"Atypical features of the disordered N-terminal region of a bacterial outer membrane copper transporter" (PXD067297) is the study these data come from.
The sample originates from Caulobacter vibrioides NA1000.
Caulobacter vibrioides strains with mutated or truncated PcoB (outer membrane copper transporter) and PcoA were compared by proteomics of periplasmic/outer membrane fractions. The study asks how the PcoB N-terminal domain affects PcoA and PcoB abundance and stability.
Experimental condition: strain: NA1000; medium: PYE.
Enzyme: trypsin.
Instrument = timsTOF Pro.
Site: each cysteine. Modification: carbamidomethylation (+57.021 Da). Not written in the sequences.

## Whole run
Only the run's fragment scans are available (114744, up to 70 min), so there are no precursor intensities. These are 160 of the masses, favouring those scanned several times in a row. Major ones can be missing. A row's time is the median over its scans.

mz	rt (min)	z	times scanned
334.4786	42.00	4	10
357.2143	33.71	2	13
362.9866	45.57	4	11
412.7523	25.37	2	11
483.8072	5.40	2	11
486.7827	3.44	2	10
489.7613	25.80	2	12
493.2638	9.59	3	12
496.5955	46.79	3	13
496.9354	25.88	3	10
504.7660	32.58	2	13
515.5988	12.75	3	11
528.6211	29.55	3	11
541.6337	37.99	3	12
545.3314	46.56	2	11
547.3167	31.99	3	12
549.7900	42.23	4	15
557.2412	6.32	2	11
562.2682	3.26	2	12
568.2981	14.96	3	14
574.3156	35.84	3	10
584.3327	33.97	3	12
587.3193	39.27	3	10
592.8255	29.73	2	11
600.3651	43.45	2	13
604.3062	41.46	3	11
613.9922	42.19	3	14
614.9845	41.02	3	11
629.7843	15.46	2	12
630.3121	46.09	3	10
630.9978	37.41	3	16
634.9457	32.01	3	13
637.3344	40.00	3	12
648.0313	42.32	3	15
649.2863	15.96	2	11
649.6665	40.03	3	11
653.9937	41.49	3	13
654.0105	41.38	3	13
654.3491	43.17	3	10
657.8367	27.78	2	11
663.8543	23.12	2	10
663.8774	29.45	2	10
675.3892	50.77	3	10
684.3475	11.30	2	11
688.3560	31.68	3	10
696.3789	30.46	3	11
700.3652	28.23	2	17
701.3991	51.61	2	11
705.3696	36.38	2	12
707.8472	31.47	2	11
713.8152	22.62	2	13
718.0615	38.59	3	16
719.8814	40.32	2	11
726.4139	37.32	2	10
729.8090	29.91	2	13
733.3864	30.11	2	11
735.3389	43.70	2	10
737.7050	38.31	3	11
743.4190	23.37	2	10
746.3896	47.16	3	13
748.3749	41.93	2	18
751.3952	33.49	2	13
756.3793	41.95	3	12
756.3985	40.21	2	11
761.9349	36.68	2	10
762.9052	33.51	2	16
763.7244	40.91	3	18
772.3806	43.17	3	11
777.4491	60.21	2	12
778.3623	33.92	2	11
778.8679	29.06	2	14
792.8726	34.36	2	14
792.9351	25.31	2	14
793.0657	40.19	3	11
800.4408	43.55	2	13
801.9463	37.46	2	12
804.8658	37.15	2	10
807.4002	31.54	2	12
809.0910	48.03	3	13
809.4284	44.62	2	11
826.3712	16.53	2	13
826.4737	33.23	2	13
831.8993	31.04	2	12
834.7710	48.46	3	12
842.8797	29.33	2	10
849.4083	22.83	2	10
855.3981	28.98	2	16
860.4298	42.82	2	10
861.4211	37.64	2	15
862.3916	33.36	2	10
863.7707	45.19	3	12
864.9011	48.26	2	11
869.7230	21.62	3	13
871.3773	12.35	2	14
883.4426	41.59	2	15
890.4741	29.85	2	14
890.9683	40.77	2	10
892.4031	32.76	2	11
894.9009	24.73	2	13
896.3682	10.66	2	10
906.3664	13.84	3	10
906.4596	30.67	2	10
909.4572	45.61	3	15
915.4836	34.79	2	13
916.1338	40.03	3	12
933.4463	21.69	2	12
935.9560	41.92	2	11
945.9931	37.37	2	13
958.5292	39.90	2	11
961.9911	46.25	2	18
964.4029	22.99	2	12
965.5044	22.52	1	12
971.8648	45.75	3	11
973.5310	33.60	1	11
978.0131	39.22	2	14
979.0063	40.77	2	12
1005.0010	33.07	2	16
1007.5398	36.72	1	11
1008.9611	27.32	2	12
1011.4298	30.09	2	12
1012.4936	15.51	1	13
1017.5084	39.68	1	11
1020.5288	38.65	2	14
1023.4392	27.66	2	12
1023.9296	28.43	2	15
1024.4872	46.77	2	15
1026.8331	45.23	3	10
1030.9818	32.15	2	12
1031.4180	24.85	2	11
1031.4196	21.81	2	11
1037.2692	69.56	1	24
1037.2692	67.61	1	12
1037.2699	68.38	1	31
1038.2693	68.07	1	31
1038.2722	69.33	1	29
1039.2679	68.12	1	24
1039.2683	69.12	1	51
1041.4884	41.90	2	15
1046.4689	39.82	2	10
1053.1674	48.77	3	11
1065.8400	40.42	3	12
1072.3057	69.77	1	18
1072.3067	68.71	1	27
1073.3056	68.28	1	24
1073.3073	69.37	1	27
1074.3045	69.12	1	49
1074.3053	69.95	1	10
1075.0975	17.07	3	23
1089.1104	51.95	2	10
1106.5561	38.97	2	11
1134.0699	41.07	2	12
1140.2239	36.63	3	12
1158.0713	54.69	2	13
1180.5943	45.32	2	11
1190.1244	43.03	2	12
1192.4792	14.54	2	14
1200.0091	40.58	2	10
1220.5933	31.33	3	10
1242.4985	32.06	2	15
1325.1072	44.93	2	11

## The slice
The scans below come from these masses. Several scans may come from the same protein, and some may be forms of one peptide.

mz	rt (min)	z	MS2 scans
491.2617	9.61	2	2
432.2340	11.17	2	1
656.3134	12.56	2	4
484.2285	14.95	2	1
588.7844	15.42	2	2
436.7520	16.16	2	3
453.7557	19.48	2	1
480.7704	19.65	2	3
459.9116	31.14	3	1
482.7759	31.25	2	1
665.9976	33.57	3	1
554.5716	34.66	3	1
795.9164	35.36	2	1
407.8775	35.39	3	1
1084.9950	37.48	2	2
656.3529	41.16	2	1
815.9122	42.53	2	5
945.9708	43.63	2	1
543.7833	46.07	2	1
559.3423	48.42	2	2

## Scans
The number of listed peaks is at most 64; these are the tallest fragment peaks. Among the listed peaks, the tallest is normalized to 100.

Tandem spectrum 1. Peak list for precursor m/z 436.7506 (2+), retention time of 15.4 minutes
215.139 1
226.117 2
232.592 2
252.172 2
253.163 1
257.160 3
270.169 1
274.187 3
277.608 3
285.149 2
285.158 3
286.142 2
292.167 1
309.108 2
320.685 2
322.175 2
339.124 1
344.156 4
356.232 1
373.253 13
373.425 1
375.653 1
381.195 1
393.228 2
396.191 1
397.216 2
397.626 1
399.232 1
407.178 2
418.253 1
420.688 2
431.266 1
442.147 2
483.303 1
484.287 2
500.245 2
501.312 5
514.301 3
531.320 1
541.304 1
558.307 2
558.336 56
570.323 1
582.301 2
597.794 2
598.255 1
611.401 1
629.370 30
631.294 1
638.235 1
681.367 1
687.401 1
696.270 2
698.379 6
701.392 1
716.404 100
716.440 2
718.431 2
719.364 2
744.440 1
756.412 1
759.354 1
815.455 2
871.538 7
Peptide call: GVSAGQVVR
Chance of being right: 0.99
Labelled peaks: 226.117 = b3-H2O+ | 257.160 = y2-NH3+ | 274.187 = y2+ | 344.156 = SAGQ internal | 356.232 = y3-NH3+ | 373.253 = y3+ | 399.232 = y8-H2O++ | 483.303 = y4-H2O+ | 484.287 = y4-NH3+ | 500.245 = b6+ | 501.312 = y4+ | 541.304 = y5-NH3+ | 558.336 = y5+ | 629.370 = y6+ | 698.379 = b8+ | 716.404 = y7+

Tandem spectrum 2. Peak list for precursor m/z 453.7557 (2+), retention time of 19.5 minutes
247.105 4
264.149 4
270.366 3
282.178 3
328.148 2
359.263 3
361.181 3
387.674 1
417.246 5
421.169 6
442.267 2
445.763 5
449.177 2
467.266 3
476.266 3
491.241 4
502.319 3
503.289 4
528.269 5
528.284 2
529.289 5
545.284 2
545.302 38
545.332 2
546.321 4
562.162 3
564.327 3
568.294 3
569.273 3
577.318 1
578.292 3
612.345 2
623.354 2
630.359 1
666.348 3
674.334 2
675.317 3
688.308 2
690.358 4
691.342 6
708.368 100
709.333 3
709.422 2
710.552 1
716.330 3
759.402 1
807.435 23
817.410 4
Peptide call: VVYQEIR
Chance of being right: 0.99
Labelled peaks: 264.149 = y4-H2O++ | 417.246 = y3+ | 421.169 = YQE internal | 528.284 = y4-NH3+ | 545.302 = y4+ | 690.358 = y5-H2O+ | 691.342 = y5-NH3+ | 708.368 = y5+ | 807.435 = y6+

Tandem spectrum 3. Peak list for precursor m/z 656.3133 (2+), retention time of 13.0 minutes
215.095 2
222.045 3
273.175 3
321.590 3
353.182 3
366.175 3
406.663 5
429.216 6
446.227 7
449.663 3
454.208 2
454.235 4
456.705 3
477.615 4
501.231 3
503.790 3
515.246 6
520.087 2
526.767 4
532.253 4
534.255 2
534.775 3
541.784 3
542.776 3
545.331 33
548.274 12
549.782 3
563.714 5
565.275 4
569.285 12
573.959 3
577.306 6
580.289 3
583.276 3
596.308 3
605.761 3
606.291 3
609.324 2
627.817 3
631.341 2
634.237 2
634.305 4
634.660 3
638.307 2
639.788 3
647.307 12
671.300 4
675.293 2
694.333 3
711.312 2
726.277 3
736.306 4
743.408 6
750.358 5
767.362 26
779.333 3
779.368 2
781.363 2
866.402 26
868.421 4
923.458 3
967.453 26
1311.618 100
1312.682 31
Peptide call: TDKTSSDGFTPR
Chance of being right: 0.90
Labelled peaks: 446.227 = b4+ | 515.246 = b5-H2O+ | 548.274 = y10++ | 577.306 = y5+ | 647.307 = precursor-H2O++ | 779.368 = y7+ | 866.402 = y8+ | 967.453 = y9+ | 1311.618 = precursor+

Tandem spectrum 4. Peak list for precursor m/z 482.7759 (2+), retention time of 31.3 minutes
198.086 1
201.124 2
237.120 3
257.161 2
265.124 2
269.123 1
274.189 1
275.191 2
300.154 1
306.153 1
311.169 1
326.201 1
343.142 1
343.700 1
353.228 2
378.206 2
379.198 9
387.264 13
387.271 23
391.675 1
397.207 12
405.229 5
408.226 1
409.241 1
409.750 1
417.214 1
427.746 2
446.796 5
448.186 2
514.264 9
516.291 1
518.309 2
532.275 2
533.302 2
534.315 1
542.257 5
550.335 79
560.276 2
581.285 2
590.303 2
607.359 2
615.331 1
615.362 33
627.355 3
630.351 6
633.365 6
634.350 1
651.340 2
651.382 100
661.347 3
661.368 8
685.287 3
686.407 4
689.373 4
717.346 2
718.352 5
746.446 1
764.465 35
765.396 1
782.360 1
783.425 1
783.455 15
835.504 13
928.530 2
Peptide call: EALTYIVR
Chance of being right: 0.99
Labelled peaks: 257.161 = y2-NH3+ | 274.189 = y2+ | 387.271 = y3+ | 397.207 = b4-H2O+ | 533.302 = y4-NH3+ | 550.335 = y4+ | 560.276 = b5-H2O+ | 633.365 = y5-H2O+ | 634.350 = y5-NH3+ | 651.382 = y5+ | 764.465 = y6+ | 835.504 = y7+

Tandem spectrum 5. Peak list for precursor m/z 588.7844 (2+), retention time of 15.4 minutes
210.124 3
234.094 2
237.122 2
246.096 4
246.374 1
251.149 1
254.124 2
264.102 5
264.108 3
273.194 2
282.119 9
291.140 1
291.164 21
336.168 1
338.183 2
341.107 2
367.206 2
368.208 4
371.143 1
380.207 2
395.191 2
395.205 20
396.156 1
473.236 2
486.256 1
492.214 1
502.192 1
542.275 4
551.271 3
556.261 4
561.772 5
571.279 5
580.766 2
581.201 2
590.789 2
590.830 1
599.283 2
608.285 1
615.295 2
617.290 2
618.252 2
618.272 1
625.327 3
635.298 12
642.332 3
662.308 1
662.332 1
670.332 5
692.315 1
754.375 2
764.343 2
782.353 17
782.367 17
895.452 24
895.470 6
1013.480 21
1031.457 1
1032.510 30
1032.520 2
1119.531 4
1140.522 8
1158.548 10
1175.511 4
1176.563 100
Peptide call: GSHLFQTDSGK
Chance of being right: 0.99
Labelled peaks: 254.124 = y5++ | 264.108 = b3-H2O+ | 282.119 = b3+ | 291.164 = y3+ | 338.183 = SHL internal | 367.206 = a4+ | 395.205 = b4+ | 542.275 = b5+ | 551.271 = y10-H2O++ | 617.290 = y6-H2O+ | 618.272 = y6-NH3+ | 635.298 = y6+ | 642.332 = a6+ | 670.332 = b6+ | 782.367 = y7+ | 895.452 = y8+ | 1032.510 = y9+ | 1119.531 = y10+ | 1176.563 = precursor+

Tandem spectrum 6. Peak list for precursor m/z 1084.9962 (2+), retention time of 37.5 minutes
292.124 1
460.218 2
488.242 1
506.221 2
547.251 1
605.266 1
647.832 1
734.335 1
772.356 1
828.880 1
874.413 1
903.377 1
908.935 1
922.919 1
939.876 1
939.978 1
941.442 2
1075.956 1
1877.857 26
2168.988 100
Peptide call: YQPASGPATVCGVFVETDDR
Chance of being right: 0.90
Labelled peaks: 292.124 = b2+ | 460.218 = b4+ | 506.221 = y4+ | 547.251 = b5+ | 734.335 = y6+ | 772.356 = b8+ | 1877.857 = y18+ | 2168.988 = precursor+

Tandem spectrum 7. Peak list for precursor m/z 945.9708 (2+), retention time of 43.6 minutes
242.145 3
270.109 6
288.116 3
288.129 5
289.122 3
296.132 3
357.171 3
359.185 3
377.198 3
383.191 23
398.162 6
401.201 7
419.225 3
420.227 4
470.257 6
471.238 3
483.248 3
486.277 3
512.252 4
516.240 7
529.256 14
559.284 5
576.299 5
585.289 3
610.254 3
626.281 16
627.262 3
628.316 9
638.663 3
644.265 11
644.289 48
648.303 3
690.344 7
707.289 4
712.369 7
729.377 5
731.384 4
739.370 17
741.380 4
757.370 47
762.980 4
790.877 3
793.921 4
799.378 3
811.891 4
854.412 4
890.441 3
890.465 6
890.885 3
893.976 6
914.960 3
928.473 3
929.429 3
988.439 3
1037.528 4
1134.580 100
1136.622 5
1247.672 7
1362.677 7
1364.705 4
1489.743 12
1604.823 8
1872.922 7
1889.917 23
Peptide call: DATIQDIPFSINAQTEK
Chance of being right: 0.99
Labelled peaks: 270.109 = b3-H2O+ | 288.116 = b3+ | 377.198 = y3+ | 383.191 = b4-H2O+ | 401.201 = b4+ | 470.257 = IQDI internal | 529.256 = b5+ | 559.284 = y10-NH3++ | 576.299 = y5+ | 626.281 = b6-H2O+ | 627.262 = b6-NH3+ | 644.289 = b6+ | 690.344 = y6+ | 729.377 = a7+ | 739.370 = b7-H2O+ | 757.370 = b7+ | 793.921 = y14-NH3++ | 854.412 = b8+ | 890.465 = y8+ | 1037.528 = y9+ | 1134.580 = y10+ | 1247.672 = y11+ | 1362.677 = y12+

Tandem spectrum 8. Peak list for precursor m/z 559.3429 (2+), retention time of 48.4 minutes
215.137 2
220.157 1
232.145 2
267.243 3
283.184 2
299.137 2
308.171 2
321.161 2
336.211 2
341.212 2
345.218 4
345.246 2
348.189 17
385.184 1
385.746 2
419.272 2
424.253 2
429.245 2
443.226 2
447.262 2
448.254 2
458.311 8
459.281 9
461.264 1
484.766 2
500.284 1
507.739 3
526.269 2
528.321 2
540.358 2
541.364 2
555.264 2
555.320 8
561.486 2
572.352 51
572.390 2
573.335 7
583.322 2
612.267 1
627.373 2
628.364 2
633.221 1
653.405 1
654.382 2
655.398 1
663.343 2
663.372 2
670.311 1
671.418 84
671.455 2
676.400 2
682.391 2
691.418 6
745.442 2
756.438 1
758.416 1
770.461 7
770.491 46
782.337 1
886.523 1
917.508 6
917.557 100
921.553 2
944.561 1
Peptide call: TVFVVNLLGR
Chance of being right: 0.99
Labelled peaks: 336.211 = y6++ | 345.218 = y3+ | 348.189 = b3+ | 385.746 = y7++ | 429.245 = b4-H2O+ | 447.262 = b4+ | 458.311 = y4+ | 459.281 = y8++ | 528.321 = b5-H2O+ | 555.320 = y5-NH3+ | 572.352 = y5+ | 654.382 = y6-NH3+ | 671.418 = y6+ | 756.438 = b7-NH3+ | 770.491 = y7+ | 886.523 = b8+ | 917.557 = y8+

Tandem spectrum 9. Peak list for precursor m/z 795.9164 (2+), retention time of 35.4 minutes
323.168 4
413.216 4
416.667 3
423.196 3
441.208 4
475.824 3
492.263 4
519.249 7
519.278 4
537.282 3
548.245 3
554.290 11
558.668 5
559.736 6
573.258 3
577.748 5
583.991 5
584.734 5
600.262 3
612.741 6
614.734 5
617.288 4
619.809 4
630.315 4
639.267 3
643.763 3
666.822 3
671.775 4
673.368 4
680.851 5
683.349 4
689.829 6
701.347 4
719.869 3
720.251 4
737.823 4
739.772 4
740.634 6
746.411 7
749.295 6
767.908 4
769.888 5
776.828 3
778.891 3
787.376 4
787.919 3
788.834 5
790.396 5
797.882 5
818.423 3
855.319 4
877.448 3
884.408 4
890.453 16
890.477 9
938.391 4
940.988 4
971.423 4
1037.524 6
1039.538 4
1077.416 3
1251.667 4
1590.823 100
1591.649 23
Peptide call: GPQGTLFGSGSVGGTIR
Chance of being right: 0.90
Labelled peaks: 413.216 = a5+ | 423.196 = b5-H2O+ | 441.208 = b5+ | 519.278 = y11++ | 554.290 = b6+ | 683.349 = b7-H2O+ | 746.411 = y8+ | 890.477 = y10+ | 1037.524 = y11+ | 1251.667 = y13+ | 1590.823 = precursor+

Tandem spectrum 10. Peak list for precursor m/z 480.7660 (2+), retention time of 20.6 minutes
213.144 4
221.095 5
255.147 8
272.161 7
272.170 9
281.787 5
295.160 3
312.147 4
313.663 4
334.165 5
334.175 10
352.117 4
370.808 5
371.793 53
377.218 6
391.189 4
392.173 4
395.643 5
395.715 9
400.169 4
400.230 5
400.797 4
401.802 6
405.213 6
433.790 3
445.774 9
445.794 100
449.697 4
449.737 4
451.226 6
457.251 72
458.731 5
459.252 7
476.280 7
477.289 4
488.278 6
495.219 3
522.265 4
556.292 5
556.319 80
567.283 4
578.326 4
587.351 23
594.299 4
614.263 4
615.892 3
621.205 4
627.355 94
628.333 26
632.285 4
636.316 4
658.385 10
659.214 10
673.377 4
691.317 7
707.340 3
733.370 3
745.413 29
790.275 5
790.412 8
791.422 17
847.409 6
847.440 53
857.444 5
Peptide call: LGYAVGQPR
Chance of being right: 0.99
Labelled peaks: 255.147 = y2-NH3+ | 272.170 = y2+ | 334.175 = b3+ | 377.218 = a4+ | 395.715 = y7++ | 400.230 = y3+ | 405.213 = b4+ | 457.251 = y4+ | 556.319 = y5+ | 627.355 = y6+ | 790.412 = y7+ | 847.440 = y8+

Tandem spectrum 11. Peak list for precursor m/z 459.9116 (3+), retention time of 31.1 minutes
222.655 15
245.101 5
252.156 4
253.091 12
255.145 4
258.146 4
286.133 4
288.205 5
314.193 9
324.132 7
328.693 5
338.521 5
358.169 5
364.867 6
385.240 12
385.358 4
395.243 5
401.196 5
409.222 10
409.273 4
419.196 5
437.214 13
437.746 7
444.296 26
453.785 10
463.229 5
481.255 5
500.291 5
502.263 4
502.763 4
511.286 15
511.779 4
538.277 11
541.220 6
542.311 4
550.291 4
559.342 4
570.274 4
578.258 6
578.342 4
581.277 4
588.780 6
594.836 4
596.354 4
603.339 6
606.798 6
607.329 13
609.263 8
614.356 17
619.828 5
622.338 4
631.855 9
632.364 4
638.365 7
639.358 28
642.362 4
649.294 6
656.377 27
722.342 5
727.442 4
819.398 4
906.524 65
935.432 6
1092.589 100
Peptide call: DGLADHLPDLRR
Chance of being right: 0.99
Labelled peaks: 222.655 = y3++ | 253.091 = DH internal | 258.146 = a3+ | 314.193 = y2-NH3+ | 324.132 = ADH internal | 328.693 = y5++ | 364.867 = y9+++ | 385.240 = y6++ | 401.196 = b8-H2O++ | 437.214 = LADH internal | 444.296 = y3+ | 463.229 = DHLP internal | 502.763 = y8-NH3++ | 511.286 = y8++ | 538.277 = y9-NH3++ | 542.311 = y4-NH3+ | 594.836 = y10-NH3++ | 603.339 = y10++ | 609.263 = b6+ | 631.855 = y11++ | 638.365 = y5-H2O+ | 639.358 = y5-NH3+ | 656.377 = y5+ | 722.342 = b7+ | 819.398 = b8+ | 906.524 = y7+ | 1092.589 = y9+

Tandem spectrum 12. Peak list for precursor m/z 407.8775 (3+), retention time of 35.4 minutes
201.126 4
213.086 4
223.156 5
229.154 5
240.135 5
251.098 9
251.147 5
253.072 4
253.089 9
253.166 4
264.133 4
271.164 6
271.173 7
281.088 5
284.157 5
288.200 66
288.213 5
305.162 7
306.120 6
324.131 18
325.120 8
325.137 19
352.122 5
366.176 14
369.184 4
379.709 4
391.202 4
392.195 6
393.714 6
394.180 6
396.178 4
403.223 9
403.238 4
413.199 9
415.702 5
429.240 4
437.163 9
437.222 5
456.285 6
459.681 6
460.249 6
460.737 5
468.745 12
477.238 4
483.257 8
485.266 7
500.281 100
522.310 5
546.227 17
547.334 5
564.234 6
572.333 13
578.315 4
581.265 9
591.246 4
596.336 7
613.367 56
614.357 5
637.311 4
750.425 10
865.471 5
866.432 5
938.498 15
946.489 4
Against scan 11, the neutral mass is about 156.10 Da lighter. Shifted by that mass: that scan's y3+ to 288.200 (y2+ here), y5+ to 500.281 (y4+ here), y7+ to 750.425 (y6+ here).
Peptide call: DGLADHLPDLR
Chance of being right: 0.99
Labelled peaks: 213.086 = PD internal | 223.156 = HL-CO internal | 251.147 = HL internal | 271.173 = y2-NH3+ | 288.200 = y2+ | 324.131 = ADH internal | 366.176 = DHL internal | 403.223 = y3+ | 468.745 = y8++ | 483.257 = y4-NH3+ | 500.281 = y4+ | 591.246 = b6-H2O+ | 596.336 = y5-NH3+ | 613.367 = y5+ | 750.425 = y6+

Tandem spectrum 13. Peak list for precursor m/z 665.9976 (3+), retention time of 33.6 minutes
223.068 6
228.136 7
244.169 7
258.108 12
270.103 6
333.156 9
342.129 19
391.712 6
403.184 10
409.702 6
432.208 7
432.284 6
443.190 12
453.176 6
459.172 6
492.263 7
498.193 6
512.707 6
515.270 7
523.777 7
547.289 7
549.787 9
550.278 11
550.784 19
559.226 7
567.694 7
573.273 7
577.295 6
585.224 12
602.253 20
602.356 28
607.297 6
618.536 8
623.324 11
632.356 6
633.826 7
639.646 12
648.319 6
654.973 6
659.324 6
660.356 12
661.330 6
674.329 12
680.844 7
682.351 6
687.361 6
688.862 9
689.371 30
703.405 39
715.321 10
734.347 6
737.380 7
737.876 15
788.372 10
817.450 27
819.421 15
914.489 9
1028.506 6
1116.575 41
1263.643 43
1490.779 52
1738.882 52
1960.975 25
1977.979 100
Peptide call: QETFNLFANNNTTTRPK
Chance of being right: 0.99
Labelled peaks: 244.169 = y2+ | 258.108 = b2+ | 333.156 = FAN internal | 342.129 = b3-NH3+ | 549.787 = y10-H2O++ | 550.278 = y10-NH3++ | 602.253 = b5-H2O+ | 602.356 = y5+ | 623.324 = y11-H2O++ | 688.862 = y12++ | 703.405 = y6+ | 737.380 = y13-NH3++ | 817.450 = y7+ | 819.421 = y14++ | 1028.506 = y9-NH3+ | 1116.575 = y10+ | 1263.643 = y11+ | 1490.779 = y13+ | 1738.882 = y15+

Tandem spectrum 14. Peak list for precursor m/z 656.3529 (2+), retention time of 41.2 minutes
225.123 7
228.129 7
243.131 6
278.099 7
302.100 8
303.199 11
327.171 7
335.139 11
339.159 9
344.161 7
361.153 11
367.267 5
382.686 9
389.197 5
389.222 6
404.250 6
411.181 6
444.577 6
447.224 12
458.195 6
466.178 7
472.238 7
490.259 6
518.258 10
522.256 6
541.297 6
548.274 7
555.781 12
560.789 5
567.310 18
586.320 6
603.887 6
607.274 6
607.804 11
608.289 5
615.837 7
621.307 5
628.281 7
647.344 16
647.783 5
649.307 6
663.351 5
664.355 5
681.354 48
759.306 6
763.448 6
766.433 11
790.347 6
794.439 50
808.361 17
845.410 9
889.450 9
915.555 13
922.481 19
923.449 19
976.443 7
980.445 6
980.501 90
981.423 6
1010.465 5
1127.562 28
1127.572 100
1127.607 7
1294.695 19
Peptide call: ALFGELNYTVGK
Chance of being right: 0.99
Labelled peaks: 225.123 = EL-H2O internal | 243.131 = EL internal | 303.199 = y3+ | 389.222 = b4+ | 404.250 = y4+ | 447.224 = LFGE internal | 518.258 = b5+ | 555.781 = y10-NH3++ | 567.310 = y5+ | 647.344 = precursor-H2O++ | 663.351 = y6-H2O+ | 681.354 = y6+ | 794.439 = y7+ | 980.501 = y9+ | 1127.572 = y10+

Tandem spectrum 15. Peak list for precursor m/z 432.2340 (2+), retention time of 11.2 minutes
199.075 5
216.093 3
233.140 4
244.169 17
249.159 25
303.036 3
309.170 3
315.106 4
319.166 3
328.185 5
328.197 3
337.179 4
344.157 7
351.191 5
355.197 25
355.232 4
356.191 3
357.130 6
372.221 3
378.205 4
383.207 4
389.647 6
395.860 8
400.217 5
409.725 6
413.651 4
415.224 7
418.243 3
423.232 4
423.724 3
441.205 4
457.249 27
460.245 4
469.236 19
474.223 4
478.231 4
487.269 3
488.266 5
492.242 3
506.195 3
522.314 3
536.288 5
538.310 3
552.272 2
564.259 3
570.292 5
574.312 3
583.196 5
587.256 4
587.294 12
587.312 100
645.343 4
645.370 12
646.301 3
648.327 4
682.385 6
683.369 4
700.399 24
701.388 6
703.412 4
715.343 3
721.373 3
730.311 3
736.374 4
Peptide call: YITNQPK
Chance of being right: 0.99
Labelled peaks: 244.169 = y2+ | 249.159 = a2+ | 344.157 = TNQ internal | 355.197 = y3-NH3+ | 372.221 = y3+ | 378.205 = b3+ | 423.232 = precursor-H2O++ | 423.724 = precursor-NH3++ | 441.205 = TNQP internal | 469.236 = y4-NH3+ | 492.242 = b4+ | 570.292 = y5-NH3+ | 587.312 = y5+ | 682.385 = y6-H2O+ | 683.369 = y6-NH3+ | 700.399 = y6+

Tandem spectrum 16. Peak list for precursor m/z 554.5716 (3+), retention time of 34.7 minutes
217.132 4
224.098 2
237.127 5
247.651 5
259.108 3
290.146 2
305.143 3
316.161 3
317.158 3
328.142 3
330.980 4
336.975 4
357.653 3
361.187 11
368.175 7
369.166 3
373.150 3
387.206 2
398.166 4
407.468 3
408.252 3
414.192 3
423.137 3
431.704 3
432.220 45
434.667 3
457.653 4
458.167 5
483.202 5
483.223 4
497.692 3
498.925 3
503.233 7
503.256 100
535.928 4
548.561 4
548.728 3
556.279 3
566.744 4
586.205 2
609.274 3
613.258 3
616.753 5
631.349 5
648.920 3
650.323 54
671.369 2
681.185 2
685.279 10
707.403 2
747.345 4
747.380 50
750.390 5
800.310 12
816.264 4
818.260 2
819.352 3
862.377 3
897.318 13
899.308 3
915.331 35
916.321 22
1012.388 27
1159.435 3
Peptide call: VHMDAMDDPFAAADR
Chance of being right: 0.99
Labelled peaks: 290.146 = y2+ | 317.158 = y6-NH3++ | 361.187 = y3+ | 368.175 = b3+ | 431.704 = y8++ | 432.220 = y4+ | 458.167 = b8++ | 483.202 = b4+ | 497.692 = b9-H2O++ | 503.256 = y5+ | 548.561 = precursor-H2O+++ | 650.323 = y6+ | 685.279 = b6+ | 747.380 = y7+ | 800.310 = b7+ | 897.318 = b8-H2O+ | 915.331 = b8+ | 1012.388 = b9+ | 1159.435 = b10+

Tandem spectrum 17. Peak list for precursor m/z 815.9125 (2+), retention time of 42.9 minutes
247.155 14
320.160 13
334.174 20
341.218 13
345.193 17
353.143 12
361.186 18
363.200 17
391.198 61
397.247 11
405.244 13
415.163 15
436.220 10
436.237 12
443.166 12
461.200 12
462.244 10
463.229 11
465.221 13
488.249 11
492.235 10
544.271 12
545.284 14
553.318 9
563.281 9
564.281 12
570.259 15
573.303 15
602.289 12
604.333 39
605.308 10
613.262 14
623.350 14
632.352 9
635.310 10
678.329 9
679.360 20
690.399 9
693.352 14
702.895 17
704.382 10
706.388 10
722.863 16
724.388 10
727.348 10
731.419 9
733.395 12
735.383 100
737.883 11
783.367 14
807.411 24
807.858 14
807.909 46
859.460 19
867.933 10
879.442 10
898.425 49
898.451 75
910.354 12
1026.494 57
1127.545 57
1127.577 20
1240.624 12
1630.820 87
Peptide call: AVGYLTQYGGFIDAR
Chance of being right: 0.90
Labelled peaks: 320.160 = VGY internal | 361.186 = y3+ | 391.198 = b4+ | 564.281 = y10++ | 693.352 = y12-H2O++ | 733.395 = b7+ | 735.383 = y7+ | 807.411 = precursor-NH3++ | 807.909 = precursor-NH3++ M+1 | 879.442 = b8-NH3+ | 898.451 = y8+ | 1026.494 = y9+ | 1127.545 = y10+ | 1240.624 = y11+

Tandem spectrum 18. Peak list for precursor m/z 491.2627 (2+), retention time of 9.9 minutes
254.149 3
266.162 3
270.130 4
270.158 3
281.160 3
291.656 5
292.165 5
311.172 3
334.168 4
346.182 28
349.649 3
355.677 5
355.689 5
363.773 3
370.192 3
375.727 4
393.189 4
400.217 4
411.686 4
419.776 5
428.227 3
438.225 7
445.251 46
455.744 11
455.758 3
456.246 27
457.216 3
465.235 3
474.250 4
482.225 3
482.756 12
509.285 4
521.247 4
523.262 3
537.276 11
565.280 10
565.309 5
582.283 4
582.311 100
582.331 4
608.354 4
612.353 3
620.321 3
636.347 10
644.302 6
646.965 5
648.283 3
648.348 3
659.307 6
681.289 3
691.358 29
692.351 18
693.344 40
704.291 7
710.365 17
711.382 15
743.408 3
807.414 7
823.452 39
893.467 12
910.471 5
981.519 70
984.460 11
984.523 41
Peptide call: ASLQHVGNR
Chance of being right: 0.99
Labelled peaks: 254.149 = b3-H2O+ | 291.656 = y5++ | 346.182 = y3+ | 355.689 = y6++ | 400.217 = b4+ | 428.227 = y4-NH3+ | 445.251 = y4+ | 455.744 = y8++ | 482.756 = precursor-NH3++ | 509.285 = a5+ | 537.276 = b5+ | 565.280 = y5-NH3+ | 582.311 = y5+ | 608.354 = a6+ | 636.347 = b6+ | 693.344 = y6-NH3+ | 710.365 = y6+ | 807.414 = b8+ | 823.452 = y7+ | 893.467 = y8-NH3+ | 910.471 = y8+ | 981.519 = precursor+

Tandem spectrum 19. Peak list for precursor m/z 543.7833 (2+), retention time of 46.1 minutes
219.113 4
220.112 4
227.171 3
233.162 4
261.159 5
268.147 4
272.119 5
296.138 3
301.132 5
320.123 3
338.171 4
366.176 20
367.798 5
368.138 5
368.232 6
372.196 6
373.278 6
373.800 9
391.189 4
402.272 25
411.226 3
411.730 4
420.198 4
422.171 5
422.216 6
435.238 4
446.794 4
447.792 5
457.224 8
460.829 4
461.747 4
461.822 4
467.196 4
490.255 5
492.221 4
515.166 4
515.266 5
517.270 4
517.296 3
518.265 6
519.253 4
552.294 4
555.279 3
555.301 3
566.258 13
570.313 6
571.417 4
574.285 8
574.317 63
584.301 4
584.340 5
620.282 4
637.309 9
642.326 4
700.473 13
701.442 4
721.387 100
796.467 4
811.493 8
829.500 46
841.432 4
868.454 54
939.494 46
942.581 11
Peptide call: FAFFGDVVGK
Chance of being right: 0.99
Labelled peaks: 219.113 = b2+ | 320.123 = FGD internal | 366.176 = b3+ | 402.272 = y4+ | 517.296 = y5+ | 574.317 = y6+ | 721.387 = y7+ | 868.454 = y8+ | 939.494 = y9+

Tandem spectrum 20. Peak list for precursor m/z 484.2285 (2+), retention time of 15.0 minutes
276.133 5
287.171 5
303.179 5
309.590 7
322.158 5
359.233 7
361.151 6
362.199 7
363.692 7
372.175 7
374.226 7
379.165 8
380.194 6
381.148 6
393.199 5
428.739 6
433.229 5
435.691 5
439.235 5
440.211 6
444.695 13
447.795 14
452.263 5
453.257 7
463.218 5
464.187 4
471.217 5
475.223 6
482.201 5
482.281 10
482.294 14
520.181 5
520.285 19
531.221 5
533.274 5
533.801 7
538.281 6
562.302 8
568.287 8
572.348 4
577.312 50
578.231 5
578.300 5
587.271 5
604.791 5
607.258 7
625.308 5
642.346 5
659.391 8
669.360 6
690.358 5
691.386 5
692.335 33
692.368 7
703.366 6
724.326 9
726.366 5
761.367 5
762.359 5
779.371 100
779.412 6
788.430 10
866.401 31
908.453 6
Compared with scan 3, the neutral mass is about 344.17 Da lighter. The peaks in common include scan 3's y5+, y7+ and y8+.
Peptide call: TSSDGFTPR
Chance of being right: 0.99
Labelled peaks: 475.223 = precursor-H2O++ | 520.285 = y4+ | 577.312 = y5+ | 692.335 = y6+ | 761.367 = y7-H2O+ | 779.371 = y7+ | 866.401 = y8+

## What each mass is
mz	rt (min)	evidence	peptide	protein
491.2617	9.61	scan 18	ASLQHVGNR	TonB-dependent receptor (A0A0H3CDQ6)
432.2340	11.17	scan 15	YITNQPK	TonB-dependent receptor (A0A0H3CDQ6)
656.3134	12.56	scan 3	TDKTSSDGFTPR	TonB-dependent receptor (A0A0H3CDQ6)
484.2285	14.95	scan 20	TSSDGFTPR	TonB-dependent receptor (A0A0H3CDQ6)
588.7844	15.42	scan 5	GSHLFQTDSGK	Metallophosphatase domain protein (A0A0H3CEN8)
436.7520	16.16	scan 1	GVSAGQVVR	TonB-dependent receptor (A0A0H3CDQ6)
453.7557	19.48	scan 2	VVYQEIR	TonB-dependent receptor (A0A0H3CDQ6)
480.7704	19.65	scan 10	LGYAVGQPR	TonB-dependent receptor (A0A0H3CDQ6)
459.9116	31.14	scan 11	DGLADHLPDLRR	Metallophosphatase domain protein (A0A0H3CEN8)
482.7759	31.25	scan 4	EALTYIVR	Metallophosphatase domain protein (A0A0H3CEN8)
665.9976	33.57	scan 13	QETFNLFANNNTTTRPK	TonB-dependent receptor (A0A0H3CDQ6)
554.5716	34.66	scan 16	VHMDAMDDPFAAADR	Metallophosphatase domain protein (A0A0H3CEN8)
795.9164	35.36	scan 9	GPQGTLFGSGSVGGTIR	TonB-dependent receptor (A0A0H3CDQ6)
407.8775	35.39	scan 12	DGLADHLPDLR	Metallophosphatase domain protein (A0A0H3CEN8)
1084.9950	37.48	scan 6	YQPASGPATVCGVFVETDDR	Metallophosphatase domain protein (A0A0H3CEN8)
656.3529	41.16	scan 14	ALFGELNYTVGK	TonB-dependent receptor (A0A0H3CDQ6)
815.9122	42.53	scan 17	AVGYLTQYGGFIDAR	TonB-dependent receptor (A0A0H3CDQ6)
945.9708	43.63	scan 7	DATIQDIPFSINAQTEK	TonB-dependent receptor (A0A0H3CDQ6)
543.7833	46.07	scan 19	FAFFGDVVGK	Metallophosphatase domain protein (A0A0H3CEN8)
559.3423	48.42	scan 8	TVFVVNLLGR	Metallophosphatase domain protein (A0A0H3CEN8)

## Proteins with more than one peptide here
- Scans 1, 2, 3, 7, 9, 10, 13, 14, 15, 17, 18 and 20: 12 peptides of TonB-dependent receptor (CCNA_03574, A0A0H3CDQ6). These scans cover residues 55-71, 107-115, 155-178, 218-232, 268-274, 281-297, 459-470, 501-512, 693-701 and 782-790 of its 800 residues.
- Scans 4, 5, 6, 8, 11, 12, 16 and 19: 8 peptides of Metallophosphatase domain protein (CCNA_03353, A0A0H3CEN8). These scans cover residues 7-16, 20-31, 78-85, 105-140 and 235-254 of its 277 residues.